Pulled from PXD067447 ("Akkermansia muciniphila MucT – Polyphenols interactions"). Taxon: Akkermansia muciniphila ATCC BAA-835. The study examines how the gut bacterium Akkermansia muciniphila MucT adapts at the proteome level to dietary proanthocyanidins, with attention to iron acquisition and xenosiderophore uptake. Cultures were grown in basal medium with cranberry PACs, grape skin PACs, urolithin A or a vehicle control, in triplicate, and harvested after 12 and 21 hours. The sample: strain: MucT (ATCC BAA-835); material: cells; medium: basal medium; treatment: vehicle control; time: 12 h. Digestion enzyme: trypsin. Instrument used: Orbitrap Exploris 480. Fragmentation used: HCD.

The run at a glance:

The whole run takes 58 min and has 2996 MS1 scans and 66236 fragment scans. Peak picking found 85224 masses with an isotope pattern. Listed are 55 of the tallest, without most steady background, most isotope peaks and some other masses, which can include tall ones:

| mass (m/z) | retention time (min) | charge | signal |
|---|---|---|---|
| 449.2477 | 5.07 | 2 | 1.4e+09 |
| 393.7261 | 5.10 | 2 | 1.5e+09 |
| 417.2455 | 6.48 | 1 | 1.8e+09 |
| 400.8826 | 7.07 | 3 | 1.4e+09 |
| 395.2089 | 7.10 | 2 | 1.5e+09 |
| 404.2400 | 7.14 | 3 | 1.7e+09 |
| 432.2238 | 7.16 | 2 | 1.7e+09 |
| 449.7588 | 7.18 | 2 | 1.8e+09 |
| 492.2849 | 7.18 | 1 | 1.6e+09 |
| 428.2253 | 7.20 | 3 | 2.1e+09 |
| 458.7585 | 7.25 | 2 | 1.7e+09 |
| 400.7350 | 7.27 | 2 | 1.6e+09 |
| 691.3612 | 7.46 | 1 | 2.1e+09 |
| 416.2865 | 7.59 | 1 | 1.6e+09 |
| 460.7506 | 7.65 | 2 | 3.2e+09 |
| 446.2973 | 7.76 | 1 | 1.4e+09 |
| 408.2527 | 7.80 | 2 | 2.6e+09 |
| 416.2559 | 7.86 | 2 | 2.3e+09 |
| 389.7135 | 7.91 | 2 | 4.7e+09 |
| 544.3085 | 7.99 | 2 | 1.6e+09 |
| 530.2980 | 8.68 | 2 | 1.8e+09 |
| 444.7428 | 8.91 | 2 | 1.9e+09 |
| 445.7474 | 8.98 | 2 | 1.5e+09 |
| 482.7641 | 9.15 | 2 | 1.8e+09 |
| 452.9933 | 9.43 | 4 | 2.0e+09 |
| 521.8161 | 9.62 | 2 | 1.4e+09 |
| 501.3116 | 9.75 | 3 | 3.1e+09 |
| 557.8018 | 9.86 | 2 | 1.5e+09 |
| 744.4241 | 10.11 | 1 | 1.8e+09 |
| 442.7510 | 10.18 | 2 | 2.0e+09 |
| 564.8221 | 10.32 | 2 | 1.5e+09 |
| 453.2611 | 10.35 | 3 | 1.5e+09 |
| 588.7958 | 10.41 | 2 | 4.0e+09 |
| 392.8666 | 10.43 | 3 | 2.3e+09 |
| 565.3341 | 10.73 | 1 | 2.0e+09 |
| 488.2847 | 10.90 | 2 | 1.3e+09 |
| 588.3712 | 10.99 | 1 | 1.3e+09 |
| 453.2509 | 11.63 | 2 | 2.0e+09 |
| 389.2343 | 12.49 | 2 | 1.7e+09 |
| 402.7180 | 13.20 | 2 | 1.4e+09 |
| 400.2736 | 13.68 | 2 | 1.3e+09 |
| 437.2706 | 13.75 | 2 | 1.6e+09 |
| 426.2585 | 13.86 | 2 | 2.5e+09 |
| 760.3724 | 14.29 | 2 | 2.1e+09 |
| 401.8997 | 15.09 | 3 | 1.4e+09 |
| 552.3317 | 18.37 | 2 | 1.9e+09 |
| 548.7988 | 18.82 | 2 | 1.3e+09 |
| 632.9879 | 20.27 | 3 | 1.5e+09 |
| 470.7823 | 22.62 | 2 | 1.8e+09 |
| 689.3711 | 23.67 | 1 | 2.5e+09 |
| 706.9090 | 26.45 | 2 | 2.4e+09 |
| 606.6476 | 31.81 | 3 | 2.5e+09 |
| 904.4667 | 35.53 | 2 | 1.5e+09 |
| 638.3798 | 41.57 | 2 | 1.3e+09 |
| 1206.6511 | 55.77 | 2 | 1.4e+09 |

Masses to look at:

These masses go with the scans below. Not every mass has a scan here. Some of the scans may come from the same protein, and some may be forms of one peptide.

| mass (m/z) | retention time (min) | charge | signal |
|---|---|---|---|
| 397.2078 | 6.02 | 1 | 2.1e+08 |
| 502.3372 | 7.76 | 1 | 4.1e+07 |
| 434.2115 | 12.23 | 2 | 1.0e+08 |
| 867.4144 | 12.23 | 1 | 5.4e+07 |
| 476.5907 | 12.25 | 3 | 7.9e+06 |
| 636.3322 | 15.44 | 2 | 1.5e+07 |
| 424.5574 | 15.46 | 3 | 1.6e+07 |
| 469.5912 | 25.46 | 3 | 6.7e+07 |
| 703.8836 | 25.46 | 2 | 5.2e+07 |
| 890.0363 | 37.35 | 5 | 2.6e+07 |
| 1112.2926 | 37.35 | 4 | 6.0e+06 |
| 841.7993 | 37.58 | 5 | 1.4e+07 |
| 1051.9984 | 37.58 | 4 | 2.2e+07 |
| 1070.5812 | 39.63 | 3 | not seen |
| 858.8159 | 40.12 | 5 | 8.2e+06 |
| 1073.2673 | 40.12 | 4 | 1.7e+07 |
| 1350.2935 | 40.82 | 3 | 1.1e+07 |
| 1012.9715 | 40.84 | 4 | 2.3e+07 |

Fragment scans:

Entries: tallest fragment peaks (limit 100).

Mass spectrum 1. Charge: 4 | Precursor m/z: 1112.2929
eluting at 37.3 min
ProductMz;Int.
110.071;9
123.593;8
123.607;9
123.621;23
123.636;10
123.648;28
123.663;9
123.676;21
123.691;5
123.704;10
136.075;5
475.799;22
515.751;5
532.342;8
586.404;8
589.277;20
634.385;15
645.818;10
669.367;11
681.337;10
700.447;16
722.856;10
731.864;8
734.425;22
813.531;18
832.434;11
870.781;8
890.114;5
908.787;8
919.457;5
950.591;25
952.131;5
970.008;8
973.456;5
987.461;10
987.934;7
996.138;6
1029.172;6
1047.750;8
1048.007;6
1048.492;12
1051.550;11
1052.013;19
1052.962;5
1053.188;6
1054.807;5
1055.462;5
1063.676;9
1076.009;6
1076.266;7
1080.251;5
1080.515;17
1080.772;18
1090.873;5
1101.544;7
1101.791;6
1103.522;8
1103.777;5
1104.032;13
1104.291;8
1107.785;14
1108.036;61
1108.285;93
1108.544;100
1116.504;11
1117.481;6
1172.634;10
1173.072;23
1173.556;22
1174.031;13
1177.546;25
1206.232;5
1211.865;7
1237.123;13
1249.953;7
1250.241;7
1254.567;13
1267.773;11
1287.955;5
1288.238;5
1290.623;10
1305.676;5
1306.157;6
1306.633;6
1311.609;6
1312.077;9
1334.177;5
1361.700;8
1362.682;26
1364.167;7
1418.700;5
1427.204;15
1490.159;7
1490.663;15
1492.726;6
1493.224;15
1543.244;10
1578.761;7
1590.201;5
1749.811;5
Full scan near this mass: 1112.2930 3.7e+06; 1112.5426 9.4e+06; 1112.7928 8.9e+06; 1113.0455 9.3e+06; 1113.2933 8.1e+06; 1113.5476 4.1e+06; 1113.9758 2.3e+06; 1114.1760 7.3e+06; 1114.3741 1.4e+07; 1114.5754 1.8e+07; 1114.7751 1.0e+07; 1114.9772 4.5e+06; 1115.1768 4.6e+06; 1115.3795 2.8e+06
Call: RSPQSLYSEEIATMEGGHEELYNQNDAEGFIHLNGLRLK
P(correct): 0.99
Runners-up: none in contention
Protein: Argininosuccinate synthase (argG, B2UP27)
Ion assignments: {"y5": 586.404, "y6": 700.447, "y7": 813.531, "y8": 950.591, "y8^2": 475.799, "y9": 1063.676, "y9^2": 532.342, "y11": 1267.773, "y11^2": 634.385, "y13^2": 734.425, "y17^2": 970.008, "y18^2": 1051.550, "y21^2": 1237.123, "y22^2": 1305.676, "y22^3": 870.781, "y23^2": 1334.177, "y24^2": 1362.682, "y24^3": 908.787, "y25^2": 1427.204, "y26^2": 1492.726, "y27^2": 1543.244, "y27^3": 1029.172, "y28^2": 1578.761, "b6": 669.367, "b7": 832.434, "b8": 919.457, "b9": 1048.492, "b10": 1177.546, "b10^2": 589.277, "b11": 1290.623, "b11^2": 645.818, "b12^2": 681.337, "b13^2": 731.864, "b18^2": 987.461, "b20^2": 1116.504, "b22^2": 1254.567, "b23^2": 1311.609, "b26^2": 1490.159, "b28^2": 1590.201, "b32^3": 1211.865, "y25-17^2": 1418.700, "b9-18^2": 515.751, "b13-18^2": 722.856, "prec-18^4": 1107.785, "prec-17^4": 1108.036, "imm H": 110.071, "imm Y": 136.075, "prec-17^4 iso1": 1108.285, "prec-17^4 iso2": 1108.544, "b26^2 iso1": 1490.663, "y26^2 iso1": 1493.224}

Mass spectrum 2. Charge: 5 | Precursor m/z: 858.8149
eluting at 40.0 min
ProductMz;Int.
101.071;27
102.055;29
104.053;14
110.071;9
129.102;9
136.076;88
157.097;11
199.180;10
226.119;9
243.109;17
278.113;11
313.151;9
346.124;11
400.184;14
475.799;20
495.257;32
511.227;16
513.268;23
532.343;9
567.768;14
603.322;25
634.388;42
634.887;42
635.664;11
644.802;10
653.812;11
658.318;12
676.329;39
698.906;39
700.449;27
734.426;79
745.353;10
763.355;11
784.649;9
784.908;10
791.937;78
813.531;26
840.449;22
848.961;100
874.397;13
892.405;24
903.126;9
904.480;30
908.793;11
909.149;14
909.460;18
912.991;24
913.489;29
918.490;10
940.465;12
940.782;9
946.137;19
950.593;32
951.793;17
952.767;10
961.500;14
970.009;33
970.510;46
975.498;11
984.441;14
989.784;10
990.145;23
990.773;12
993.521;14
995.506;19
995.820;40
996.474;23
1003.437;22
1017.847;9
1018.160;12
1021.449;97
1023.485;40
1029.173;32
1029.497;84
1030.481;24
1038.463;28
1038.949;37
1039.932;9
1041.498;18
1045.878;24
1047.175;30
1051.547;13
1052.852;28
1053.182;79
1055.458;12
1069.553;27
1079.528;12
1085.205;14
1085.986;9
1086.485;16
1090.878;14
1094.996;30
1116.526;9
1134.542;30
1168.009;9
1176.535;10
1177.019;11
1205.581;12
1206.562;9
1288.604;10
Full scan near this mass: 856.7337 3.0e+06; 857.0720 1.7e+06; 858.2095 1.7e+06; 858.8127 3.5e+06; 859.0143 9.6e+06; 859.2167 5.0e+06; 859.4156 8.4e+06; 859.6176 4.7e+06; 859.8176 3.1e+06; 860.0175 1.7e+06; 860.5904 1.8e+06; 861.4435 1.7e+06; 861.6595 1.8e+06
Relative to scan 1, the neutral mass is about 156.10 Da lighter. Shared peaks include that scan's y8^2, y9^2, y11^2, y13^2, y17^2, y18^2, y24^3 and y27^3. Shifted by that mass: scan 1's b6 to 513.268 (b5 here), b7 to 676.329 (b6 here), b8 to 763.355 (b7 here), b9 to 892.405 (b8 here), b10 to 1021.449 (b9 here).
Call: SPQSLYSEEIATMEGGHEELYNQNDAEGFIHLNGLRLK
P(correct): 0.98
Runners-up: none in contention
Protein: Argininosuccinate synthase (argG, B2UP27)
Ion assignments: {"y6": 700.449, "y7": 813.531, "y8": 950.593, "y8^2": 475.799, "y9^2": 532.343, "y11^2": 634.388, "y12^2": 698.906, "y13^2": 734.426, "y14^2": 791.937, "y15^2": 848.961, "y16^2": 912.991, "y17^2": 970.009, "y18^2": 1051.547, "y24^3": 908.793, "y25^3": 951.793, "y27^3": 1029.173, "y28^3": 1052.852, "b3": 313.151, "b4": 400.184, "b5": 513.268, "b6": 676.329, "b7": 763.355, "b8": 892.405, "b9": 1021.449, "b10": 1134.542, "b11": 1205.581, "b19^2": 1038.463, "b20^2": 1094.996, "b21^2": 1176.535, "y1-18": 129.102, "y15-17^2": 840.449, "y16-17^2": 904.480, "y17-17^2": 961.500, "b5-18": 495.257, "b6-18": 658.318, "b7-18": 745.353, "b8-18": 874.397, "b9-18": 1003.437, "b10-18": 1116.526, "b12-18": 1288.604, "b20-18^2": 1085.986, "b20-17^2": 1086.485, "b21-17^2": 1168.009, "a2": 157.097, "PQ internal": 226.119, "NQ internal": 243.109, "YN internal": 278.113, "SEE internal": 346.124, "imm Q": 101.071, "imm E": 102.055, "imm M": 104.053, "imm H": 110.071, "imm Y": 136.076, "y11^2 iso1": 634.887, "y16^2 iso1": 913.489, "y17^2 iso1": 970.510, "y28^3 iso1": 1053.182}

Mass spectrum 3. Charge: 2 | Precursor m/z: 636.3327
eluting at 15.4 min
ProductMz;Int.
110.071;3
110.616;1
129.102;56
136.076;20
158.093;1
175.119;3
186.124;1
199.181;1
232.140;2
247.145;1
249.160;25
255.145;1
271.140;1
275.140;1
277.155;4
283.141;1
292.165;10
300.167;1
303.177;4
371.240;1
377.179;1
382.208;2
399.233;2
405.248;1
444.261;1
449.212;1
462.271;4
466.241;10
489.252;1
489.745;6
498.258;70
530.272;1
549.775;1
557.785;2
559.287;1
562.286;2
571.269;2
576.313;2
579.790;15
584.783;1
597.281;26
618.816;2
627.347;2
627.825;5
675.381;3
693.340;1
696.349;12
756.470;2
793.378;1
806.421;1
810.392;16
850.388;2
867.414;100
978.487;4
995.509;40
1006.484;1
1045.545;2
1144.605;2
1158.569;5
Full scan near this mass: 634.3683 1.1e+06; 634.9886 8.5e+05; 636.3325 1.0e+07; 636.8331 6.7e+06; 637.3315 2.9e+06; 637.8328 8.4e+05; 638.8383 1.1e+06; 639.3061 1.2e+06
Call: LYKGNVMYAGR
P(correct): 0.99
Runners-up: none in contention
Protein: Argininosuccinate synthase (argG, B2UP27)
Ion assignments: {"y1": 175.119, "y2": 232.140, "y3": 303.177, "y4": 466.241, "y5": 597.281, "y6": 696.349, "y7": 810.392, "y8": 867.414, "y9": 995.509, "y9^2": 498.258, "y10": 1158.569, "y10^2": 579.790, "b2": 277.155, "b3": 405.248, "b4": 462.271, "b5": 576.313, "b6": 675.381, "b7": 806.421, "y1-17": 158.093, "y4-17": 449.212, "y8-17": 850.388, "y9-17": 978.487, "y9-17^2": 489.745, "b4-18": 444.261, "b5-17": 559.287, "a2": 249.160, "KG internal": 186.124, "GNV internal": 271.140, "YK internal": 292.165, "KGN internal": 300.167, "KGNV internal": 399.233, "imm Y": 136.076}

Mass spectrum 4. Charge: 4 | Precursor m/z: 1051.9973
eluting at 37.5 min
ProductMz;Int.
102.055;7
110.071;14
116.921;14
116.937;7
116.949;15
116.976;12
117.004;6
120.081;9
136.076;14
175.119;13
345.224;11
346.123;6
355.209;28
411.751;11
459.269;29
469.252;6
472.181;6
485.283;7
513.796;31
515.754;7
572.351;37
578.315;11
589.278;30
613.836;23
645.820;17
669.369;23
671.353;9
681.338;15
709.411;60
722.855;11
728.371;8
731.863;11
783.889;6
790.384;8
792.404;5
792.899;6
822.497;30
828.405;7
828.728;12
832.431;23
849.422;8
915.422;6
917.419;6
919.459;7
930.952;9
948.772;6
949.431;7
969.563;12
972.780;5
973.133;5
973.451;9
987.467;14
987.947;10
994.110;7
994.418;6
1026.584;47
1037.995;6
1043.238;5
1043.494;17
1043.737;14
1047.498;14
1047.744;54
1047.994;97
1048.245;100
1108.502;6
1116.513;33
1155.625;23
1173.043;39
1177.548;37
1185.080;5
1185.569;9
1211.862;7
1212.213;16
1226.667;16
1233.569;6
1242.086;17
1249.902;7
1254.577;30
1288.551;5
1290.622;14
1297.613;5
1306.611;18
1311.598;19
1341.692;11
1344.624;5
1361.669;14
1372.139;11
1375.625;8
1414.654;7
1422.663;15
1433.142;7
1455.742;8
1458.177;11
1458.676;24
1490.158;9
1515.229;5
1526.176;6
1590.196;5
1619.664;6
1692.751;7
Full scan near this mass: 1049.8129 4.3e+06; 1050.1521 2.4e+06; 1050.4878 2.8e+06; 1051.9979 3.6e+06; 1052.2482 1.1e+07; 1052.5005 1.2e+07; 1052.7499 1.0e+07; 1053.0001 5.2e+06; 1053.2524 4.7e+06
Against scan 1, the neutral mass is about 241.18 Da lighter. The peaks in common include scan 1's b11^2, b12^2, b13^2, b18^2, b22^2, b23^2, b26^2 and b28^2. Moved by the same mass, divided by the ion's charge: that scan's y5 to 345.224 (y3 here), y6 to 459.269 (y4 here), y7 to 572.351 (y5 here), y8 to 709.411 (y6 here), y8^2 to 355.209 (y6^2 here).
Call: RSPQSLYSEEIATMEGGHEELYNQNDAEGFIHLNGLR
P(correct): 0.99
Runners-up: none in contention
Protein: Argininosuccinate synthase (argG, B2UP27)
Ion assignments: {"y1": 175.119, "y3": 345.224, "y4": 459.269, "y5": 572.351, "y6": 709.411, "y6^2": 355.209, "y7": 822.497, "y7^2": 411.751, "y8": 969.563, "y8^2": 485.283, "y9": 1026.584, "y9^2": 513.796, "y10": 1155.625, "y10^2": 578.315, "y11": 1226.667, "y11^2": 613.836, "y12": 1341.692, "y12^2": 671.353, "y13": 1455.742, "y13^2": 728.371, "y14^2": 792.404, "y15^2": 849.422, "y16^2": 930.952, "y20^2": 1185.080, "y20^3": 790.384, "y22^2": 1242.086, "y22^3": 828.405, "y23^2": 1306.611, "y24^2": 1372.139, "y25^2": 1422.663, "y25^3": 948.772, "y26^2": 1458.177, "b4": 469.252, "b6": 669.369, "b7": 832.431, "b8": 919.459, "b10": 1177.548, "b10^2": 589.278, "b11": 1290.622, "b11^2": 645.820, "b12": 1361.669, "b12^2": 681.338, "b13^2": 731.863, "b18^2": 987.467, "b21^2": 1173.043, "b22^2": 1254.577, "b23^2": 1311.598, "b24^2": 1375.625, "b24^3": 917.419, "b26^2": 1490.158, "b28^2": 1590.196, "y14-17^2": 783.889, "y18-17^2": 1043.494, "y22-17^2": 1233.569, "y23-18^2": 1297.613, "b9-18^2": 515.754, "b13-18^2": 722.855, "prec-18^4": 1047.498, "prec-17^4": 1047.744, "SEE internal": 346.123, "NQND internal": 472.181, "imm E": 102.055, "imm H": 110.071, "imm F": 120.081, "imm Y": 136.076, "y14^2 iso1": 792.899, "prec-17^4 iso1": 1047.994, "prec-17^4 iso2": 1048.245, "y26^2 iso1": 1458.676}

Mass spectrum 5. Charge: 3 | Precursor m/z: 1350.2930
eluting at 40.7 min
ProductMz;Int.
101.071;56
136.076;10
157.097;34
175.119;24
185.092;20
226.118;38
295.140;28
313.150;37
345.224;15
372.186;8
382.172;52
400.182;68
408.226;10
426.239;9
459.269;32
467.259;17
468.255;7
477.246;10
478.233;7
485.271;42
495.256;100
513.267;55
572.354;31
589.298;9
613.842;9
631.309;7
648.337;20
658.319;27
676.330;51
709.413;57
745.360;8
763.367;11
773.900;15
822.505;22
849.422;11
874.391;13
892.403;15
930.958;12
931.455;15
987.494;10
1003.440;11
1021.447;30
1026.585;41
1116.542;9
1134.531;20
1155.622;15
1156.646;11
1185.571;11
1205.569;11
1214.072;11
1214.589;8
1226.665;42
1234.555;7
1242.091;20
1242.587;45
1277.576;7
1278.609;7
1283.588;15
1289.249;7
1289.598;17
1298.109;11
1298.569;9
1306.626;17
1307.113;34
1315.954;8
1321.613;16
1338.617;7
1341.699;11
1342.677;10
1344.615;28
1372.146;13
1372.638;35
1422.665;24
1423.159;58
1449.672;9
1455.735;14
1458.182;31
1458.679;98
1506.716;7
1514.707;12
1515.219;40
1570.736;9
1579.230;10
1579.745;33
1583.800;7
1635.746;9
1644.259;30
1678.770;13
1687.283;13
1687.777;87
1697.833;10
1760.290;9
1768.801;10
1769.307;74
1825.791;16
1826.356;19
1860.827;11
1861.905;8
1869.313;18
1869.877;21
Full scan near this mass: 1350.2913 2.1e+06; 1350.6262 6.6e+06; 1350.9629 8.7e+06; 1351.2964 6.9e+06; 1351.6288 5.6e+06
Relative to scan 4, this peptide measures about 156.10 Da lighter. The peaks in common include scan 4's y12, y13, y15^2, y16^2, y22^2, y24^2, y25^2 and y26^2. Moved by the same mass: that scan's b4 to 313.150 (b3 here), b6 to 513.267 (b5 here), b7 to 676.330 (b6 here), b8 to 763.367 (b7 here), b10 to 1021.447 (b9 here).
Call: SPQSLYSEEIATMEGGHEELYNQNDAEGFIHLNGLR
P(correct): 0.99
Runners-up: none in contention
Protein: Argininosuccinate synthase (argG, B2UP27)
Ion assignments: {"y1": 175.119, "y3": 345.224, "y4": 459.269, "y5": 572.354, "y6": 709.413, "y7": 822.505, "y9": 1026.585, "y10": 1155.622, "y11": 1226.665, "y11^2": 613.842, "y12": 1341.699, "y13": 1455.735, "y14": 1583.800, "y15": 1697.833, "y15^2": 849.422, "y16^2": 930.958, "y17^2": 987.494, "y19^2": 1116.542, "y22^2": 1242.091, "y24^2": 1372.146, "y25^2": 1422.665, "y26^2": 1458.182, "y27^2": 1514.707, "y28^2": 1579.230, "y30^2": 1687.283, "y31^2": 1768.801, "b2": 185.092, "b3": 313.150, "b4": 400.182, "b5": 513.267, "b6": 676.330, "b7": 763.367, "b8": 892.403, "b9": 1021.447, "b10": 1134.531, "b11": 1205.569, "b12": 1306.626, "y23-17^2": 1298.109, "y26-17^2": 1449.672, "y28-17^2": 1570.736, "y30-17^2": 1678.770, "y31-17^2": 1760.290, "b3-18": 295.140, "b4-18": 382.172, "b5-18": 495.256, "b6-18": 658.319, "b7-18": 745.360, "b8-18": 874.391, "b9-18": 1003.440, "b12-17": 1289.598, "a2": 157.097, "a4": 372.186, "a5": 485.271, "a6": 648.337, "prec-17^3": 1344.615, "PQ internal": 226.118, "PQSL internal": 426.239, "PQSLY internal": 589.298, "imm Q": 101.071, "imm Y": 136.076, "y16^2 iso1": 931.455, "y22^2 iso1": 1242.587, "y24^2 iso1": 1372.638, "y25^2 iso1": 1423.159, "y26^2 iso1": 1458.679, "y27^2 iso1": 1515.219, "y28^2 iso1": 1579.745}

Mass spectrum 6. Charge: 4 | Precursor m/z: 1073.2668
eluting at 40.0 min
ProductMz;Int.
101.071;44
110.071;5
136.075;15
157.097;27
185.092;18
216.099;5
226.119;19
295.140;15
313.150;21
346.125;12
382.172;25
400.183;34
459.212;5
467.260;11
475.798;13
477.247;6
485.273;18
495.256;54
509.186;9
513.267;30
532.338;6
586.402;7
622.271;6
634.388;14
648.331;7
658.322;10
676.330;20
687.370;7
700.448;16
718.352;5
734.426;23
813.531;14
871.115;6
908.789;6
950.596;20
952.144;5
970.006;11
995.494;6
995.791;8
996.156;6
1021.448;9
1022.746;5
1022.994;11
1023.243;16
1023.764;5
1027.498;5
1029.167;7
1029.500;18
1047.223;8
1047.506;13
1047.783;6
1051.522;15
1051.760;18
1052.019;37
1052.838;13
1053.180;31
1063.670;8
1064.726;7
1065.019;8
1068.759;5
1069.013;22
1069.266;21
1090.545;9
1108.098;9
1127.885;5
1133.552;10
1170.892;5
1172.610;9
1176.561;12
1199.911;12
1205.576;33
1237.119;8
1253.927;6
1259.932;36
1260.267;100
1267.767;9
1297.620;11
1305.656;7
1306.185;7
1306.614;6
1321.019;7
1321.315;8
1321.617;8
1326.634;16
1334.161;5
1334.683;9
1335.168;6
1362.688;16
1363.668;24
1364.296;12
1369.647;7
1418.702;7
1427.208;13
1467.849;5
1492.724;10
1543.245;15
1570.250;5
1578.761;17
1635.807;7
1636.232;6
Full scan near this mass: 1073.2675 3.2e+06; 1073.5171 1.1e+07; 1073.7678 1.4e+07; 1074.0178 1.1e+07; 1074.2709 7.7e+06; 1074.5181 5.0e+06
The same neutral mass as scan 2, at another charge and at about the same time. Recurring here: scan 2's y8^2, y9^2, y11^2, y13^2, y17^2, y24^3, y27^3 and y28^3.
Call: SPQSLYSEEIATMEGGHEELYNQNDAEGFIHLNGLRLK
P(correct): 0.99
Runners-up: none in contention
Protein: Argininosuccinate synthase (argG, B2UP27)
Ion assignments: {"y5": 586.402, "y6": 700.448, "y7": 813.531, "y8": 950.596, "y8^2": 475.798, "y9": 1063.670, "y9^2": 532.338, "y11": 1267.767, "y11^2": 634.388, "y13": 1467.849, "y13^2": 734.426, "y17^2": 970.006, "y18^2": 1051.522, "y19^2": 1108.098, "y20^2": 1172.610, "y21^2": 1237.119, "y22^2": 1305.656, "y23^2": 1334.161, "y24^2": 1362.688, "y24^3": 908.789, "y25^2": 1427.208, "y26^2": 1492.724, "y26^3": 995.494, "y27^2": 1543.245, "y27^3": 1029.167, "y28^2": 1578.761, "y28^3": 1052.838, "y29^3": 1090.545, "y30^3": 1133.552, "y31^3": 1176.561, "y33^3": 1259.932, "y34^3": 1297.620, "y35^3": 1326.634, "b2": 185.092, "b3": 313.150, "b4": 400.183, "b5": 513.267, "b6": 676.330, "b9": 1021.448, "b11": 1205.576, "b12": 1306.614, "y25-17^2": 1418.702, "y28-17^2": 1570.250, "b3-18": 295.140, "b4-18": 382.172, "b5-18": 495.256, "b6-18": 658.322, "a2": 157.097, "a5": 485.273, "a6": 648.331, "prec-18^4": 1068.759, "prec-17^4": 1069.013, "QS internal": 216.099, "PQ internal": 226.119, "SEE internal": 346.125, "SEEI internal": 459.212, "YSEE internal": 509.186, "imm Q": 101.071, "imm H": 110.071, "imm Y": 136.075, "y27^3 iso1": 1029.500, "y28^3 iso1": 1053.180, "prec-17^4 iso1": 1069.266, "y33^3 iso1": 1260.267}

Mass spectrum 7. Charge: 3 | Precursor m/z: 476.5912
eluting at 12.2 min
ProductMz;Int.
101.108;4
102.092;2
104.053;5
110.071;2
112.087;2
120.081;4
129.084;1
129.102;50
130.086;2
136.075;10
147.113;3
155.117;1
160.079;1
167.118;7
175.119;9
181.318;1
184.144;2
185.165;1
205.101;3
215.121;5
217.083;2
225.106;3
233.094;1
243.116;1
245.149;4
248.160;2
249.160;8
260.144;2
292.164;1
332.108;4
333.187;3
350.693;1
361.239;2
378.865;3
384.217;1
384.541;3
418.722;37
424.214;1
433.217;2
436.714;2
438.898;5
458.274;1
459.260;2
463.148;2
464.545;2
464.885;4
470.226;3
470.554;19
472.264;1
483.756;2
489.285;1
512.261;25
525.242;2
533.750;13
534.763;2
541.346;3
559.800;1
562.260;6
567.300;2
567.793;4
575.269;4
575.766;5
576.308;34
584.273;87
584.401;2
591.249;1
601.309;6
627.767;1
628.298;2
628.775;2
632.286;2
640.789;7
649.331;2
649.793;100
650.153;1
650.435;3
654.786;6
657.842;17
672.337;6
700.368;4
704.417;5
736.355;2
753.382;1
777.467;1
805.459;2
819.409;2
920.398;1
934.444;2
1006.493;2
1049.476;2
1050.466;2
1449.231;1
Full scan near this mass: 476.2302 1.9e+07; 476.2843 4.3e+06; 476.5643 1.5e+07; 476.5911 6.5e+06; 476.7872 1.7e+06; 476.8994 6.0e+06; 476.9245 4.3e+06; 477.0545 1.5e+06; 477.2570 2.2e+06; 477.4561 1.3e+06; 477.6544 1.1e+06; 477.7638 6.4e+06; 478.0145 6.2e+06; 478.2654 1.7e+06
Compared with scan 3, this peptide measures about 156.10 Da heavier. The peaks in common include scan 3's b5 and y1. Shifted by that mass, divided by the ion's charge: scan 3's y5 to 753.382 (y6 here), y10^2 to 657.842 (y11^2 here).
Call: LYKGNVMYAGRR
P(correct): 0.99
Runners-up: none in contention
Protein: Argininosuccinate synthase (argG, B2UP27)
Ion assignments: {"y1": 175.119, "y6": 753.382, "y8^2": 483.756, "y9^2": 512.261, "y10^3": 384.541, "y11^2": 657.842, "y11^3": 438.898, "b5": 576.308, "y6-17": 736.355, "y9-17": 1006.493, "y10-17^2": 567.793, "y11-17^2": 649.331, "a2": 249.160, "imm K": 101.108, "imm M": 104.053, "imm R-17": 112.087, "imm Y": 136.075}

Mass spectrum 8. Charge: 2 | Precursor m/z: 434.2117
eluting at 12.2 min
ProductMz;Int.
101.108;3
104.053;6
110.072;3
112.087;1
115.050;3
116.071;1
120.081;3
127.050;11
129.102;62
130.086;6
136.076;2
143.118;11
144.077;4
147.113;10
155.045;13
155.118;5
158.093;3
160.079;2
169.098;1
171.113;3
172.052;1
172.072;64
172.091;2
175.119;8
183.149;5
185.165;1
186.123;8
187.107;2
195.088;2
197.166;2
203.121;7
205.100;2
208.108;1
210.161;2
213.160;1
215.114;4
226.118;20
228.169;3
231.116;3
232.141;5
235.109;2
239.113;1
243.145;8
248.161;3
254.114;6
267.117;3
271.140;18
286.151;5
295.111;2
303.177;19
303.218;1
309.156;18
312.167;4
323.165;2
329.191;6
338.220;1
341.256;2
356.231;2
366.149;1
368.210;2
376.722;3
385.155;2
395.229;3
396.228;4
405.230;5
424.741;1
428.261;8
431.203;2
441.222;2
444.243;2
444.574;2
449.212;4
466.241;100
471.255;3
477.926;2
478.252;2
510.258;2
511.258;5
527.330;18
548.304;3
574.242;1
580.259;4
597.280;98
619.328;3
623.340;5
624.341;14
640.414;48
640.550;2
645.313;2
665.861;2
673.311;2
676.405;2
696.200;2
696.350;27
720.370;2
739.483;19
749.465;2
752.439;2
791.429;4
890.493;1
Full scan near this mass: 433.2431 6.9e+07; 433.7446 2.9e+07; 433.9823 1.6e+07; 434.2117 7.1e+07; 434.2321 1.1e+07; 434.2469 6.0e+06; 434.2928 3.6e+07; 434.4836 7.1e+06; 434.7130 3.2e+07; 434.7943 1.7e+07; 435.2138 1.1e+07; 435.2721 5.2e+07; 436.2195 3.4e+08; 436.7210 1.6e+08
Relative to scan 3, the neutral mass is about 404.24 Da lighter. Recurring here: that scan's y1, y2, y3, y4, y5 and y6. Shifted by that mass: scan 3's b5 to 172.072 (b2 here), b6 to 271.140 (b3 here).
Call: GNVMYAGR
P(correct): 0.99
Runners-up: none in contention
Protein: Argininosuccinate synthase (argG, B2UP27)
Ion assignments: {"y1": 175.119, "y2": 232.141, "y3": 303.177, "y4": 466.241, "y5": 597.280, "y6": 696.350, "b2": 172.072, "b3": 271.140, "y1-17": 158.093, "y2-17": 215.114, "y3-17": 286.151, "y4-17": 449.212, "y5-17": 580.259, "b2-17": 155.045, "b3-17": 254.114, "b4-17": 385.155, "a2": 144.077, "a3": 243.145, "VM-28 internal": 203.121, "VM internal": 231.116, "YA internal": 235.109, "MY-28 internal": 267.117, "MY internal": 295.111, "MYA internal": 366.149, "imm M": 104.053, "imm R-17": 112.087, "imm Y": 136.076}
Likely co-fragmented peptide: GGKLDFTK [z=2] - b2 115.050, y1 147.113, y2 248.161, b4 356.231, y3 395.229, b5 471.255, y4 510.258, y5 623.340

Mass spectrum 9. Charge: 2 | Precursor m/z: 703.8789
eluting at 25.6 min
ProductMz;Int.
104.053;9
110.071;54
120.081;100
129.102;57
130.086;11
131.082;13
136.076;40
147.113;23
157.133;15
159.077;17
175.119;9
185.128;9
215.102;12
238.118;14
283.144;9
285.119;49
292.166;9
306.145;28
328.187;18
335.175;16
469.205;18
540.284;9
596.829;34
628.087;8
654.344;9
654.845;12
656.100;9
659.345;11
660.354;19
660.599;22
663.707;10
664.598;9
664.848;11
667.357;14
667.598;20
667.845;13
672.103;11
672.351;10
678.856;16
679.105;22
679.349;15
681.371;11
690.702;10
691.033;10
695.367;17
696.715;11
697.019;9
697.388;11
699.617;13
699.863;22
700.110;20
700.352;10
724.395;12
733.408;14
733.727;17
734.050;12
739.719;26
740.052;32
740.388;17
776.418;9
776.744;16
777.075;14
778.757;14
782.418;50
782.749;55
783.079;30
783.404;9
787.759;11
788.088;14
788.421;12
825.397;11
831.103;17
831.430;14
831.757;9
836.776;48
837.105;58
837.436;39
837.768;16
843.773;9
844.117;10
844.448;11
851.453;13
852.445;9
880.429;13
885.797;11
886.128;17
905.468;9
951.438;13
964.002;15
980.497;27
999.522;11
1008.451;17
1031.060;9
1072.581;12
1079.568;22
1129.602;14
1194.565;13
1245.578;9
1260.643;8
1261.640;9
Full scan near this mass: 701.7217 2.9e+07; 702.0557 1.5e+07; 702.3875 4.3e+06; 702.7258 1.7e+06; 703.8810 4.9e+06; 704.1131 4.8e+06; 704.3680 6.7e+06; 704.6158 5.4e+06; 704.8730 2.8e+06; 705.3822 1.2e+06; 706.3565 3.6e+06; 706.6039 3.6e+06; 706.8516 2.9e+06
Call: VDIVENRFVGMK
P(correct): 0.99
Runners-up: none in contention
Protein: Argininosuccinate synthase (argG, B2UP27)
Ion assignments: {"y1": 147.113, "y3": 335.175, "y7": 851.453, "y8": 980.497, "y9": 1079.568, "y9^2": 540.284, "y10^2": 596.829, "y11^2": 654.344, "b2": 215.102, "b3": 328.187, "b9": 1072.581, "b10": 1129.602, "b11": 1260.643, "y1-18": 129.102, "y1-17": 130.086, "prec-17^2": 695.367, "imm M": 104.053, "imm F": 120.081, "y11^2 iso1": 654.845, "b11 iso1": 1261.640}

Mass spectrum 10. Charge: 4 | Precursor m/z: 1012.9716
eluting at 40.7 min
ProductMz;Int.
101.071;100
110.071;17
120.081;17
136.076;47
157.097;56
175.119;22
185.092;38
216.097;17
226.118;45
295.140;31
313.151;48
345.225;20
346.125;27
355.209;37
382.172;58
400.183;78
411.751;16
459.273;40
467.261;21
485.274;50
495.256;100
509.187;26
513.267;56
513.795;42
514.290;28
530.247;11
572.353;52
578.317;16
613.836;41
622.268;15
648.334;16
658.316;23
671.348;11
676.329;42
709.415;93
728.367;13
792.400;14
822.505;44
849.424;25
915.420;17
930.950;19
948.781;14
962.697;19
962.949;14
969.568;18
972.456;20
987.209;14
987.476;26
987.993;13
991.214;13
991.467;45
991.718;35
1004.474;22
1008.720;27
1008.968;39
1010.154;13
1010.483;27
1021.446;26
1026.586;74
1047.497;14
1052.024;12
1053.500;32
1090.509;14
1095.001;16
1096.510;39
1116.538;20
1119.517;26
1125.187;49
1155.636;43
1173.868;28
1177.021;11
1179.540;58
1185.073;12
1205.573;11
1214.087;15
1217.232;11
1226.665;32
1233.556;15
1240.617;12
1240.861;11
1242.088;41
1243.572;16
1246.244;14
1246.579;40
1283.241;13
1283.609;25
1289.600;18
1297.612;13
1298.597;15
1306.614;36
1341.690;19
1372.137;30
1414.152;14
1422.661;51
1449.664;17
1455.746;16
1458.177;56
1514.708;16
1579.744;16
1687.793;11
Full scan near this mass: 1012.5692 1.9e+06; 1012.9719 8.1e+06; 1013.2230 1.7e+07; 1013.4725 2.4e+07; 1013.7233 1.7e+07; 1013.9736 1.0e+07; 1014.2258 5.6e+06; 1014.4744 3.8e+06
The same neutral mass as scan 5, in a different charge state and at about the same time. Shared peaks include that scan's y15^2, y16^2, y19^2, y22^2, y24^2, y25^2, y26^2 and y27^2.
Call: SPQSLYSEEIATMEGGHEELYNQNDAEGFIHLNGLR
P(correct): 0.99
Runners-up: none in contention
Protein: Argininosuccinate synthase (argG, B2UP27)
Ion assignments: {"y1": 175.119, "y3": 345.225, "y4": 459.273, "y5": 572.353, "y6": 709.415, "y6^2": 355.209, "y7": 822.505, "y7^2": 411.751, "y8": 969.568, "y9": 1026.586, "y9^2": 513.795, "y10": 1155.636, "y10^2": 578.317, "y11": 1226.665, "y11^2": 613.836, "y12": 1341.690, "y12^2": 671.348, "y13": 1455.746, "y13^2": 728.367, "y14^2": 792.400, "y15^2": 849.424, "y16^2": 930.950, "y18^2": 1052.024, "y19^2": 1116.538, "y20^2": 1185.073, "y22^2": 1242.088, "y24^2": 1372.137, "y25^2": 1422.661, "y25^3": 948.781, "y26^2": 1458.177, "y26^3": 972.456, "y27^2": 1514.708, "y27^3": 1010.154, "y30^3": 1125.187, "y31^3": 1179.540, "y32^3": 1217.232, "y33^3": 1246.244, "y35^4": 991.214, "b2": 185.092, "b3": 313.151, "b4": 400.183, "b5": 513.267, "b6": 676.329, "b9": 1021.446, "b11": 1205.573, "b12": 1306.614, "b20^2": 1095.001, "b22^2": 1233.556, "y23-18^2": 1297.612, "y25-17^2": 1414.152, "y26-17^2": 1449.664, "b3-18": 295.140, "b4-18": 382.172, "b5-18": 495.256, "b6-18": 658.316, "b12-17": 1289.600, "a2": 157.097, "a5": 485.274, "a6": 648.334, "prec-17^4": 1008.720, "QS internal": 216.097, "PQ internal": 226.118, "SEE internal": 346.125, "YSEE internal": 509.187, "imm Q": 101.071, "imm H": 110.071, "imm F": 120.081, "imm Y": 136.076, "y35^4 iso1": 991.467, "y35^4 iso2": 991.718, "prec-17^4 iso1": 1008.968, "y27^3 iso1": 1010.483, "y33^3 iso1": 1246.579}

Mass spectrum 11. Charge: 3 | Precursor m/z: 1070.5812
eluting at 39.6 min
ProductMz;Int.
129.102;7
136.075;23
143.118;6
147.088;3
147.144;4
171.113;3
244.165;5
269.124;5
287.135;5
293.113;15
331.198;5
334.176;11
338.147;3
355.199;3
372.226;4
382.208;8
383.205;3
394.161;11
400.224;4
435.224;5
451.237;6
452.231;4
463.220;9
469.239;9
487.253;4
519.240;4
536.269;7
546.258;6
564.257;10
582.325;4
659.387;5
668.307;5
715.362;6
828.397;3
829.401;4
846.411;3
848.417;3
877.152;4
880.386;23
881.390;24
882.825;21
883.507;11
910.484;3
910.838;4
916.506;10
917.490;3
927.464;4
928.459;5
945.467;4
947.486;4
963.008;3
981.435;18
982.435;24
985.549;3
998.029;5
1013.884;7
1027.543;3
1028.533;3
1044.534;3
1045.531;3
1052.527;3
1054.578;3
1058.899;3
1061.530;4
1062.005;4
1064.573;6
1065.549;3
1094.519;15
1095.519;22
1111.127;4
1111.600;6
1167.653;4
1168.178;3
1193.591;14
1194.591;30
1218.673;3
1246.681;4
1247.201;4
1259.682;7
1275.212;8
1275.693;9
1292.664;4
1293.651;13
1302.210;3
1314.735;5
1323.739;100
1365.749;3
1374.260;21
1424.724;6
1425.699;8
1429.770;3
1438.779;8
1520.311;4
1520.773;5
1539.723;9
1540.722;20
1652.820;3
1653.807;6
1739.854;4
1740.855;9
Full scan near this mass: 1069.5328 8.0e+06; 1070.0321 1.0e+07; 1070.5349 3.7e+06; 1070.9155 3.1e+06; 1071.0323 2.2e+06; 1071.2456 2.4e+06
Call: GIYETPGGTILLAAHRDIETITIDREVQK
P(correct): 0.90
Runners-up: none in contention
Protein: Argininosuccinate synthase (argG, B2UP27)
Ion assignments: {"y5": 659.387, "y17^2": 998.029, "y18^2": 1054.578, "y19^2": 1111.127, "y20^2": 1167.653, "y22^2": 1246.681, "y23^2": 1275.212, "y24^2": 1323.739, "y25^2": 1374.260, "y26^2": 1438.779, "y27^2": 1520.311, "y27^3": 1013.884, "b2": 171.113, "b3": 334.176, "b4": 463.220, "b5": 564.257, "b21^2": 1111.600, "b23^2": 1218.673, "y1-18": 129.102, "y24-18^2": 1314.735, "y25-17^2": 1365.749, "y26-18^2": 1429.770, "b5-18": 546.258, "a2": 143.118, "a4": 435.224, "a5": 536.269, "prec-18^3": 1064.573, "YET internal": 394.161, "imm Y": 136.075}

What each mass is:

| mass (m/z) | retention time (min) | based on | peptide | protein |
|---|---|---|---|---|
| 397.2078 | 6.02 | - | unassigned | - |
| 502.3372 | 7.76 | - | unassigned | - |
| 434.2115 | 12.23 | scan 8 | GNVMYAGR | argG |
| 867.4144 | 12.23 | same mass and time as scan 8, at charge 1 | GNVMYAGR | argG |
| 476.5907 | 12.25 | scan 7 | LYKGNVMYAGRR | argG |
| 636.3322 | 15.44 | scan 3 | LYKGNVMYAGR | argG |
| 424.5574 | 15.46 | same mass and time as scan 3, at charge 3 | LYKGNVMYAGR | argG |
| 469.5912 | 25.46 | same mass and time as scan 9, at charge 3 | VDIVENRFVGMK | argG |
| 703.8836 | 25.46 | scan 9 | VDIVENRFVGMK | argG |
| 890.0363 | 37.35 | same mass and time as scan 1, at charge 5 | RSPQSLYSEEIATMEGGHEELYNQNDAEGFIHLNGLRLK | argG |
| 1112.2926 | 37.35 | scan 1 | RSPQSLYSEEIATMEGGHEELYNQNDAEGFIHLNGLRLK | argG |
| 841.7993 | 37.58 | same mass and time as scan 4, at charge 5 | RSPQSLYSEEIATMEGGHEELYNQNDAEGFIHLNGLR | argG |
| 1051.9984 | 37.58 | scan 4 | RSPQSLYSEEIATMEGGHEELYNQNDAEGFIHLNGLR | argG |
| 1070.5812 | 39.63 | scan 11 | GIYETPGGTILLAAHRDIETITIDREVQK | argG |
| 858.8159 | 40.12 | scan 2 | SPQSLYSEEIATMEGGHEELYNQNDAEGFIHLNGLRLK | argG |
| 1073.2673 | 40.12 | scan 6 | SPQSLYSEEIATMEGGHEELYNQNDAEGFIHLNGLRLK | argG |
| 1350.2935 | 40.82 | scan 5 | SPQSLYSEEIATMEGGHEELYNQNDAEGFIHLNGLR | argG |
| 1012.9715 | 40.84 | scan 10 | SPQSLYSEEIATMEGGHEELYNQNDAEGFIHLNGLR | argG |

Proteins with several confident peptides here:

- Scans 1, 2, 3, 4, 5, 6, 7, 8, 9, 10 and 11: 9 peptides of Argininosuccinate synthase (argG, B2UP27). These scans cover residues 283-294, 297-325 and 370-419 of its 430 residues.